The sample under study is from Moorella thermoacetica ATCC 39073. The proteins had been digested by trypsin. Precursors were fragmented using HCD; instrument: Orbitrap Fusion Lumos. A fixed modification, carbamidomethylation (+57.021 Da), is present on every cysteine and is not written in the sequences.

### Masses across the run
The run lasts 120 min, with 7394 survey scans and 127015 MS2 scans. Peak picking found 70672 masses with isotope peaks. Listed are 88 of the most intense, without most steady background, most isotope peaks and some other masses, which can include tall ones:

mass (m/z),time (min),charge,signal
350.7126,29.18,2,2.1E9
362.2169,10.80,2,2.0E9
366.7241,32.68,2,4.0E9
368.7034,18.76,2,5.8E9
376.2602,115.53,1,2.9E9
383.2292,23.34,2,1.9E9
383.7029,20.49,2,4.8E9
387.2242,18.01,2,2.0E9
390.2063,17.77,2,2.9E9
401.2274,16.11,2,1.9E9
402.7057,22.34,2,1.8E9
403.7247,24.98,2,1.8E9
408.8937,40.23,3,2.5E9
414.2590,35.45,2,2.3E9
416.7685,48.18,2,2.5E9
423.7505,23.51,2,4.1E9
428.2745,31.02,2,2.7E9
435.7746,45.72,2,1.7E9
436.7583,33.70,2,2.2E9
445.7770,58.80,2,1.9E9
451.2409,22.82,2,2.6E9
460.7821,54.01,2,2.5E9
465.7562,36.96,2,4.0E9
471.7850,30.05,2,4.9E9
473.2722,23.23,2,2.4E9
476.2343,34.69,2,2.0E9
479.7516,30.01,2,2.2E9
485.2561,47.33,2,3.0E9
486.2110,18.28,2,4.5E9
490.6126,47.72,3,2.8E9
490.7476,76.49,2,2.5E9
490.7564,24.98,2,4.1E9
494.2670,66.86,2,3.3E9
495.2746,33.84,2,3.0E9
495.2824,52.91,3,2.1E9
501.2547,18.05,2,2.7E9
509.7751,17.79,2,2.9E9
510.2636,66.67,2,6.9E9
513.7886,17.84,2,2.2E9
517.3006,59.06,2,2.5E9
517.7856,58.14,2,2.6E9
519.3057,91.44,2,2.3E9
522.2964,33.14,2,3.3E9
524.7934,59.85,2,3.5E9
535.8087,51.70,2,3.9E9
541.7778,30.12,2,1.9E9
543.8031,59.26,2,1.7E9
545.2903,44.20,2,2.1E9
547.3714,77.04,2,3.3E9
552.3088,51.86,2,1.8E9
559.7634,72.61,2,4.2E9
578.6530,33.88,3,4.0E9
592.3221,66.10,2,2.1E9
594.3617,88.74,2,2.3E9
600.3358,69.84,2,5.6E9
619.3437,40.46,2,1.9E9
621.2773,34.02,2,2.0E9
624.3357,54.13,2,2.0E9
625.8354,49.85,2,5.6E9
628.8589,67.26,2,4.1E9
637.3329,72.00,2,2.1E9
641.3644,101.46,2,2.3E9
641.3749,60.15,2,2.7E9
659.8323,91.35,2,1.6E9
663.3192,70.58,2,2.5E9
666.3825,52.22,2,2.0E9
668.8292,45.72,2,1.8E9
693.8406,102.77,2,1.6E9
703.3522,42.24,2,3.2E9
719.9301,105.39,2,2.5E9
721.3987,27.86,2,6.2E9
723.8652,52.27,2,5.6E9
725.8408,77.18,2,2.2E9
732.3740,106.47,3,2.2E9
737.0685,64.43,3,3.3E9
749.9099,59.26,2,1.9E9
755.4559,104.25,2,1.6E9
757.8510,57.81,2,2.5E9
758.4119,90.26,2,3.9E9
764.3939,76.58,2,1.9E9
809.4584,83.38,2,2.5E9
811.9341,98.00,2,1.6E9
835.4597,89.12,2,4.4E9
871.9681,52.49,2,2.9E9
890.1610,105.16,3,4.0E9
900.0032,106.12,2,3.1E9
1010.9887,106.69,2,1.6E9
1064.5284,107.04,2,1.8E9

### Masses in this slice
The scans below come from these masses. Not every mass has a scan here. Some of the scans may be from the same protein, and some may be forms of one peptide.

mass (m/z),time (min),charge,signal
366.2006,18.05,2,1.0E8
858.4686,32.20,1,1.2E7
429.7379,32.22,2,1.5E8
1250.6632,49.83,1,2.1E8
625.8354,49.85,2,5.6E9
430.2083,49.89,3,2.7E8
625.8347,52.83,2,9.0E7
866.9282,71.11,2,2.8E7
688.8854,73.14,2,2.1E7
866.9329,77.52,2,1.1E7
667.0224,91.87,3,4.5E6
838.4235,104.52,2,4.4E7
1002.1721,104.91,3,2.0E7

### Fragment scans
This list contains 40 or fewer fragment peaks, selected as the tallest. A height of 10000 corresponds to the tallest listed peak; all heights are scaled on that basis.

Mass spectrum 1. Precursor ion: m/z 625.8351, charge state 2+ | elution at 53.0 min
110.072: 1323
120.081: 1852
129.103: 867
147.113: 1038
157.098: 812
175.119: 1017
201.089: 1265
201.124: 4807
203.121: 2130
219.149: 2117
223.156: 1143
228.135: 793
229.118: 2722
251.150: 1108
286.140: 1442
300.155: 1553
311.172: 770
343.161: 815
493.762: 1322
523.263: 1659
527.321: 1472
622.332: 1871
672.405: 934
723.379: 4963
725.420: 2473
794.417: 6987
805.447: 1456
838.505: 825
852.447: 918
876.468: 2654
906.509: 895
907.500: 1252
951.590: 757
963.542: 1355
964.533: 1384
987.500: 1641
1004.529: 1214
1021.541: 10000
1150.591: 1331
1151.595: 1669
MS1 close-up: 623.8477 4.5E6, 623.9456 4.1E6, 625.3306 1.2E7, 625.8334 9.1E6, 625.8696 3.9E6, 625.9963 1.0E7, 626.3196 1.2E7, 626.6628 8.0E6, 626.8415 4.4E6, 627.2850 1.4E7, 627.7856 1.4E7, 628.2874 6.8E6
Peptide call: VFQDGTETLIK
ID confidence: good, 90%
Peak identities:
147.113,y1 +K
876.468,y8
1004.529,y9 +Q
1151.595,y10 +F
129.103,y1-H2O
987.500,y9-NH3
493.762,y9-H2O^2
219.149,a2
120.081,immonium F
Probably mixed in: VEGGLATVNFSR, 2+, precursor 625.33. Ions: y1 175.119, b2 229.118, b3 286.140, b4 343.161, y4 523.263, y5 622.332, y6 723.379, y7 794.417, y8 907.500, y10 1021.541, y11 1150.591

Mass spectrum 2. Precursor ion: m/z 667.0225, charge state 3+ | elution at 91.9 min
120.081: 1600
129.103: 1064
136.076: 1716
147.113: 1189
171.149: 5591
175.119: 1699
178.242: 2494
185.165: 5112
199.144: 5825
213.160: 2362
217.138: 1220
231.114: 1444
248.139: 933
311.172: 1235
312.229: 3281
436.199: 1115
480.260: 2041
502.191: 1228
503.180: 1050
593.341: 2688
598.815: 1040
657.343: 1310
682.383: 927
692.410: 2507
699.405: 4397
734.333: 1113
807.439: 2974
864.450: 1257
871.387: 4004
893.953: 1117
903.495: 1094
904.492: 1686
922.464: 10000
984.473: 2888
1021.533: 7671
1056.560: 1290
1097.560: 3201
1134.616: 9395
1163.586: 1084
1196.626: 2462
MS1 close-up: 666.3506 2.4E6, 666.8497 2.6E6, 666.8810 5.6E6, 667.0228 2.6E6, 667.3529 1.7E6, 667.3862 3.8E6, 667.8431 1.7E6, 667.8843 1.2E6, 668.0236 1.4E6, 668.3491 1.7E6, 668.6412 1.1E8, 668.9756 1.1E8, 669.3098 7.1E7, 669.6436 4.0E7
Peptide call: VLNTDFIVLIHDEDTVR
ID confidence: good, 90%
Peak identities:
175.119,y1 +R
734.333,y6
871.387,y7 +H
436.199,y7^2
984.473,y8 +I
1097.560,y9 +L
1196.626,y10 +V
598.815,y10^2
893.953,y15^2
213.160,b2 +VL
185.165,a2
120.081,immonium F

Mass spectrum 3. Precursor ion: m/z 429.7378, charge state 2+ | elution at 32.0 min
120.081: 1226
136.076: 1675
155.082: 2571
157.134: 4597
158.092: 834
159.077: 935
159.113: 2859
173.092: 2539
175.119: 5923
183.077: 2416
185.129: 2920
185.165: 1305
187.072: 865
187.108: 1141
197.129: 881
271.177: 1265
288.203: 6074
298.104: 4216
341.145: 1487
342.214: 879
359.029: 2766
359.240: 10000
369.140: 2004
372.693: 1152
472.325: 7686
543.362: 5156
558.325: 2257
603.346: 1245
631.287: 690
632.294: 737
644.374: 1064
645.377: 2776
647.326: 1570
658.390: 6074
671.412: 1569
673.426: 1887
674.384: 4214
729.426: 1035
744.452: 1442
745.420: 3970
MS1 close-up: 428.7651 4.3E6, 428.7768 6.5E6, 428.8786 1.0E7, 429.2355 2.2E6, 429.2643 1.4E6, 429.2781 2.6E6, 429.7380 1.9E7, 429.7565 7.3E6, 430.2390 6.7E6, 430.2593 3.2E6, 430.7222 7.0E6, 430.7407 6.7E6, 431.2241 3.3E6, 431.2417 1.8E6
Peptide call: EADALALR
ID confidence: firm, 99%
Peak identities:
175.119,y1 +R
288.203,y2 +L
359.240,y3 +A
472.325,y4 +L
543.362,y5 +A
658.390,y6 +D
729.426,y7 +A
158.092,y1-NH3
271.177,y2-NH3
342.214,y3-NH3
183.077,b2-H2O
298.104,b3-H2O
369.140,b4-H2O
173.092,a2
157.134,AL-CO internal
159.077,AD-CO internal
185.129,AL internal
187.072,AD internal

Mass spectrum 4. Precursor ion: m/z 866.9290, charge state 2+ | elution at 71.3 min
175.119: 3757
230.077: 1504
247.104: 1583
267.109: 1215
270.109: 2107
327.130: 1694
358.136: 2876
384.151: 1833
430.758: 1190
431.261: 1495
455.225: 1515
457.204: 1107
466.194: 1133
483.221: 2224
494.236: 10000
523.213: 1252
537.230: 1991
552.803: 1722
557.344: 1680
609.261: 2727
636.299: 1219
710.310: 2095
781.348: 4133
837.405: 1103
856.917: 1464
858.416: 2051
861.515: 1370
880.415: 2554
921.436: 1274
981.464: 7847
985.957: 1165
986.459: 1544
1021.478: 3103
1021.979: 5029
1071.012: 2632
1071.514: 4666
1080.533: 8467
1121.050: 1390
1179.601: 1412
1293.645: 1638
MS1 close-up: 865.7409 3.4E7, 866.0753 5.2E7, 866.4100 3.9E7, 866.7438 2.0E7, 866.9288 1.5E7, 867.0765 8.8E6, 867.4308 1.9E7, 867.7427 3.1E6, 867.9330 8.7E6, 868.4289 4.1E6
Peptide call: LGPGDNVVTVATDGFDR
ID confidence: firm, 99%
Peak identities:
175.119,y1 +R
494.236,y4 +GFD
609.261,y5 +D
710.310,y6 +T
781.348,y7 +A
880.415,y8 +V
981.464,y9 +T
1080.533,y10 +V
1179.601,y11 +V
1293.645,y12 +N
537.230,b6-NH3
636.299,b7-NH3
858.416,precursor-NH3^2
270.109,PGD internal
327.130,GPGD internal
384.151,PGDN internal
483.221,PGDNV internal
Probably mixed in: DGGQVVAEESFNSGDQDFRPALTR, 3+, precursor 865.74. Ions: b3 230.077, b4 358.136, b5 457.204, y5 557.344

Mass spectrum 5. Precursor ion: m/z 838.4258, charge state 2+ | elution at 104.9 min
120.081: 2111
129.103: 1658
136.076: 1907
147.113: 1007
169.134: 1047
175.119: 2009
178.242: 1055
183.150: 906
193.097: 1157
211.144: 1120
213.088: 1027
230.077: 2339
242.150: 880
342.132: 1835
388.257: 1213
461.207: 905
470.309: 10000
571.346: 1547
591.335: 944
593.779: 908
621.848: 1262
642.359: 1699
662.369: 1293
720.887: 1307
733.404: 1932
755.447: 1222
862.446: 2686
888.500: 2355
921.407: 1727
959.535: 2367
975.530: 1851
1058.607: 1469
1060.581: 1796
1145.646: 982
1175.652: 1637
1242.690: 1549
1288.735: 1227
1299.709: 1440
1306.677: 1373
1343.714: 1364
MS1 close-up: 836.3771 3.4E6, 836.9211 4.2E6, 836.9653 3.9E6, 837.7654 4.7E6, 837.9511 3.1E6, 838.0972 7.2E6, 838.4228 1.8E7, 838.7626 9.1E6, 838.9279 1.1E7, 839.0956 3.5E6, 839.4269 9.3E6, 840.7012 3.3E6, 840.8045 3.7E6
Peptide call: DNFGPSGICNILGAIK
ID confidence: firm, 99%
Peak identities:
147.113,y1 +K
388.257,y4 +GAI
888.500,y8
1058.607,y10 +GI
1145.646,y11 +S
1242.690,y12 +P
621.848,y12^2
1299.709,y13 +G
230.077,b2 +DN
129.103,y1-H2O
242.150,LGA internal
120.081,immonium F
Probably mixed in: GYPDGGLHTDQPVSLLEAAVMVSR, 3+, precursor 838.09. Ions: y1 175.119, y6 662.369, y7 733.404, y8 862.446, y9 975.530, y11 1175.652

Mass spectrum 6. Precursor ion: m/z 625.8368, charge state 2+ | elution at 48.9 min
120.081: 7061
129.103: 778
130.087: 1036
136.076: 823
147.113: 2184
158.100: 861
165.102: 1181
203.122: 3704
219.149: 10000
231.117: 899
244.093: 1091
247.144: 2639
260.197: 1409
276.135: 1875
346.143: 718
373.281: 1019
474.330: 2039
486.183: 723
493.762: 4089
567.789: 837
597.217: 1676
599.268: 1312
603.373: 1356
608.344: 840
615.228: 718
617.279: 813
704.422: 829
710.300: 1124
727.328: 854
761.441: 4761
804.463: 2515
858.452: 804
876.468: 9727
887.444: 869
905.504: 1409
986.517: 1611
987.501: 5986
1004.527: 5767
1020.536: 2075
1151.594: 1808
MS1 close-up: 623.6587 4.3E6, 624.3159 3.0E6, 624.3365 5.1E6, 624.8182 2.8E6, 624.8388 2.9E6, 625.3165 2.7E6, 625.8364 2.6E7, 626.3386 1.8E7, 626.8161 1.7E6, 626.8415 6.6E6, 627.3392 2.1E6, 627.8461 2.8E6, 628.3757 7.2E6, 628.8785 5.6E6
Same precursor as scan 1, but 4 min earlier. Recurring here: that scan's y1, y8, y9 and y10.
Peptide call: VFQDGTETLIK
ID confidence: firm, 99%
Peak identities:
147.113,y1 +K
260.197,y2 +I
373.281,y3 +L
474.330,y4 +T
603.373,y5 +E
704.422,y6 +T
761.441,y7 +G
876.468,y8 +D
1004.527,y9 +Q
1151.594,y10 +F
247.144,b2 +VF
129.103,y1-H2O
130.087,y1-NH3
858.452,y8-H2O
986.517,y9-H2O
987.501,y9-NH3
493.762,y9-H2O^2
567.789,y10-NH3^2
219.149,a2
244.093,QD internal
276.135,FQ internal
120.081,immonium F
Probably mixed in: MVDTPVYLNAK, 2+, precursor 625.83. Ions: b2 231.117, b3 346.143, y5 608.344, y7 804.463, y9 1020.536

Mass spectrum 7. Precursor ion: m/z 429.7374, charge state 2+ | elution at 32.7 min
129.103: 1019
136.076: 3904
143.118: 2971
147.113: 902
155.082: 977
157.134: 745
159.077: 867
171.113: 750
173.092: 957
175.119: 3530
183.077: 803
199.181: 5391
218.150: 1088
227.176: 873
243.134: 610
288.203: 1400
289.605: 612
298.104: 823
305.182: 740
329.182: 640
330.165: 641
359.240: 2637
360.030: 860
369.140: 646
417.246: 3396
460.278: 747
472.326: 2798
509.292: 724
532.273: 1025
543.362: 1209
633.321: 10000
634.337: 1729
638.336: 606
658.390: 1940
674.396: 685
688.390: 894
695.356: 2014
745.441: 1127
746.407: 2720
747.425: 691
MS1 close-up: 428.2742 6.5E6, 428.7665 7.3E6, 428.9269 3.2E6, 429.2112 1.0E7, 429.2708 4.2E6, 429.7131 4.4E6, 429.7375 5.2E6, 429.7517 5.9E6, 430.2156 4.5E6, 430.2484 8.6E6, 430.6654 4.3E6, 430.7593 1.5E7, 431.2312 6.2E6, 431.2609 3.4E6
Same precursor as scan 3. The peaks in common include scan 3's y1, y2, y3, y4, y5 and y6.
Peptide call: EADALALR
ID confidence: firm, 99%
Peak identities:
175.119,y1 +R
288.203,y2 +L
359.240,y3 +A
472.326,y4 +L
543.362,y5 +A
658.390,y6 +D
183.077,b2-H2O
298.104,b3-H2O
369.140,b4-H2O
173.092,a2
Probably mixed in: IITDLER, 2+, precursor 430.25. Ions: b2 227.176, y3 417.246, y4 532.273, y5 633.321, y6 746.407

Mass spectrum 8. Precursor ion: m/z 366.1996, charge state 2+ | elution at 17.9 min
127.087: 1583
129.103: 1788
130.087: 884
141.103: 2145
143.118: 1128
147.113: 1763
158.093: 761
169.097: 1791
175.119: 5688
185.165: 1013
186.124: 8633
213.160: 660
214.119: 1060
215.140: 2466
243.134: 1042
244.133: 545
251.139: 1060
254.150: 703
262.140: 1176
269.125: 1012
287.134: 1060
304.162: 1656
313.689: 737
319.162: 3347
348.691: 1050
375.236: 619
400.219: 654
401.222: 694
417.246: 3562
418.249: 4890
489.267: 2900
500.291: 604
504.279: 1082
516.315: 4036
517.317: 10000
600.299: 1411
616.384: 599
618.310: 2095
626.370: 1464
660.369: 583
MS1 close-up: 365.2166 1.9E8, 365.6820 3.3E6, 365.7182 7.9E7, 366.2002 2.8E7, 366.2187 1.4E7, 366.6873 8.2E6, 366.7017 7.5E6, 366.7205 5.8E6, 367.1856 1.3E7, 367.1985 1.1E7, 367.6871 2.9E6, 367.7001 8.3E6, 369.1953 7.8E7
Peptide call: IEGIGDK
ID confidence: firm, 99%
Peak identities:
147.113,y1 +K
262.140,y2 +D
319.162,y3 +G
489.267,y5 +GI
618.310,y6 +E
243.134,b2 +IE
129.103,y1-H2O
130.087,y1-NH3
244.133,y2-H2O
600.299,y6-H2O
215.140,a2

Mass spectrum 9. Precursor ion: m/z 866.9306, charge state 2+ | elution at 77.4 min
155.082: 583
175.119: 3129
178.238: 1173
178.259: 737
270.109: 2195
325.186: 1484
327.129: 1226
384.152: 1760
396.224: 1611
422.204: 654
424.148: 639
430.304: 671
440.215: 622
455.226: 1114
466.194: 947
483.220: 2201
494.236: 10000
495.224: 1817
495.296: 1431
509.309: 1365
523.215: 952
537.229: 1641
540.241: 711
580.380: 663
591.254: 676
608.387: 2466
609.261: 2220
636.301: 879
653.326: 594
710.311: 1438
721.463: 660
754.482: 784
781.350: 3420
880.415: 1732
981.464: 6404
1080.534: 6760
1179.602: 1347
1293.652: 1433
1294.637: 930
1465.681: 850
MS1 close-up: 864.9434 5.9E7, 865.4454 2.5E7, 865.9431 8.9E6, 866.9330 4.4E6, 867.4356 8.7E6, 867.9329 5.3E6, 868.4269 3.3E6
The same precursor as scan 4, but 6 min later. Recurring here: that scan's y5, y6, y7, y8, y9, y10, y11 and y12.
Peptide call: LGPGDNVVTVATDGFDR
ID confidence: firm, 99%
Peak identities:
175.119,y1 +R
494.236,y4 +GFD
609.261,y5 +D
710.311,y6 +T
781.350,y7 +A
880.415,y8 +V
981.464,y9 +T
1080.534,y10 +V
1179.602,y11 +V
1293.652,y12 +N
1465.681,y14 +GD
325.186,b4
440.215,b5 +D
653.326,b7 +NV
591.254,y5-H2O
422.204,b5-H2O
537.229,b6-NH3
636.301,b7-NH3
155.082,GP internal
270.109,PGD internal
327.129,GPGD internal
384.152,PGDN internal
483.220,PGDNV internal

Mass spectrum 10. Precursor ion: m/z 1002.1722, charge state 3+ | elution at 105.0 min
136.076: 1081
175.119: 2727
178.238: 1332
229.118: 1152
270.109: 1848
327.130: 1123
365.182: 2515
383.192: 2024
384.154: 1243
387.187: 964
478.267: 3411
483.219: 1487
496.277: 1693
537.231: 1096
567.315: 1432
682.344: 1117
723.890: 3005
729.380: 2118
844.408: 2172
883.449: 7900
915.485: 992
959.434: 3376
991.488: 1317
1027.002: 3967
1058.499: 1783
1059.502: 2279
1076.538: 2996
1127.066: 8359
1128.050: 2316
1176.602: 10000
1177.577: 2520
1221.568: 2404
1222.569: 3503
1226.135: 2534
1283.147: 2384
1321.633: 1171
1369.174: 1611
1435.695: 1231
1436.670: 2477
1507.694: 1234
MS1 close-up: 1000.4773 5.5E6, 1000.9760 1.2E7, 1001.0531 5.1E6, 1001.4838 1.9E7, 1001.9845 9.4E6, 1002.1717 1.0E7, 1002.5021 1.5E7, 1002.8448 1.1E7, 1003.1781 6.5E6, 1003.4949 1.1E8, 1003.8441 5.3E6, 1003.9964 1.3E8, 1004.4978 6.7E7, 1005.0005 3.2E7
Peptide call: LGPGDNVVTVATDGFDRYPSVLENLAER
ID confidence: good, 90%
Peak identities:
175.119,y1 +R
723.890,y12^2
883.449,y15^2 +GFD
991.488,y17^2 +TD
1027.002,y18^2 +A
1076.538,y19^2 +V
1127.066,y20^2 +T
1176.602,y21^2 +V
1226.135,y22^2 +V
1283.147,y23^2 +N
1369.174,y25^2 +GD
537.231,b6-NH3
270.109,PGD internal
327.130,GPGD internal
384.154,PGDN internal
387.187,VATD internal
483.219,PGDNV internal
136.076,immonium Y

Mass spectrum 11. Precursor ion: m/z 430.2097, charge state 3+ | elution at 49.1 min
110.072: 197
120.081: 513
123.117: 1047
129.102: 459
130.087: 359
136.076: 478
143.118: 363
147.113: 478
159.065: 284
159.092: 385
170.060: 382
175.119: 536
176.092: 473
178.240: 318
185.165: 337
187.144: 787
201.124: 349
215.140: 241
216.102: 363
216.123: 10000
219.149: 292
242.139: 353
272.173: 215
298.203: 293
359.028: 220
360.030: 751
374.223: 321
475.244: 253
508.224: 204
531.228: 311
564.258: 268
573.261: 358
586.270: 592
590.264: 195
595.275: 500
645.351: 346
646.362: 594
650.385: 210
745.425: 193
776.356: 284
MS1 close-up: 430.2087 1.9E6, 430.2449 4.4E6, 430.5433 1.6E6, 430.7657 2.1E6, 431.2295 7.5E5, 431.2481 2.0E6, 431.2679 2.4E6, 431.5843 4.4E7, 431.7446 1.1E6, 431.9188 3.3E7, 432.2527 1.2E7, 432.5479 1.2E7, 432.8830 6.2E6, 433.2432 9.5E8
Peptide call: VFQDGTETLIK with a calcium ion in place of two protons (+37.947 Da) (unlocalised)
ID confidence: speculative, 35%
Peak identities:
147.113,y1 +K
187.144,y3^2 +LI
595.275,y10^2
129.102,y1-H2O
130.087,y1-NH3
586.270,y10-H2O^2
219.149,a2
120.081,immonium F

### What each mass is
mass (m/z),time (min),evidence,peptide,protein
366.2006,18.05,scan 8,IEGIGDK,"Pyridoxal-5'-phosphate-dependent enzyme, beta subunit (Q2RGZ3)"
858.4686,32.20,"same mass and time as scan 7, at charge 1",EADALALR,"Pyridoxal-5'-phosphate-dependent enzyme, beta subunit (Q2RGZ3)"
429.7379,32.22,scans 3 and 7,EADALALR,"Pyridoxal-5'-phosphate-dependent enzyme, beta subunit (Q2RGZ3)"
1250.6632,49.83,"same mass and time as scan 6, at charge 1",VFQDGTETLIK,"Pyridoxal-5'-phosphate-dependent enzyme, beta subunit (Q2RGZ3)"
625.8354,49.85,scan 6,VFQDGTETLIK,"Pyridoxal-5'-phosphate-dependent enzyme, beta subunit (Q2RGZ3)"
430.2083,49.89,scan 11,"VFQDGTETLIK plus a calcium ion in place of two protons (+37.947 Da), site not determined (only a guess)","Pyridoxal-5'-phosphate-dependent enzyme, beta subunit (Q2RGZ3), if the peptide is right"
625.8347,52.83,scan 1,VFQDGTETLIK,"Pyridoxal-5'-phosphate-dependent enzyme, beta subunit (Q2RGZ3)"
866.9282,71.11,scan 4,LGPGDNVVTVATDGFDR,"Pyridoxal-5'-phosphate-dependent enzyme, beta subunit (Q2RGZ3)"
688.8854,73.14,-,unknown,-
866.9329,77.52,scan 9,LGPGDNVVTVATDGFDR,"Pyridoxal-5'-phosphate-dependent enzyme, beta subunit (Q2RGZ3)"
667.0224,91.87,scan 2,VLNTDFIVLIHDEDTVR,"Pyridoxal-5'-phosphate-dependent enzyme, beta subunit (Q2RGZ3)"
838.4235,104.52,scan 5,DNFGPSGICNILGAIK,"Pyridoxal-5'-phosphate-dependent enzyme, beta subunit (Q2RGZ3)"
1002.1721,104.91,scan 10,LGPGDNVVTVATDGFDRYPSVLENLAER,"Pyridoxal-5'-phosphate-dependent enzyme, beta subunit (Q2RGZ3)"

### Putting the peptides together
- Scans 1, 2, 3, 4, 5, 6, 7, 8, 9 and 10: 7 peptides of Pyridoxal-5'-phosphate-dependent enzyme, beta subunit (Moth_2000, Q2RGZ3). These scans cover residues 264-270, 278-294, 298-308, 313-336 and 343-370 of its 452 residues. Scan 11 may belong here too.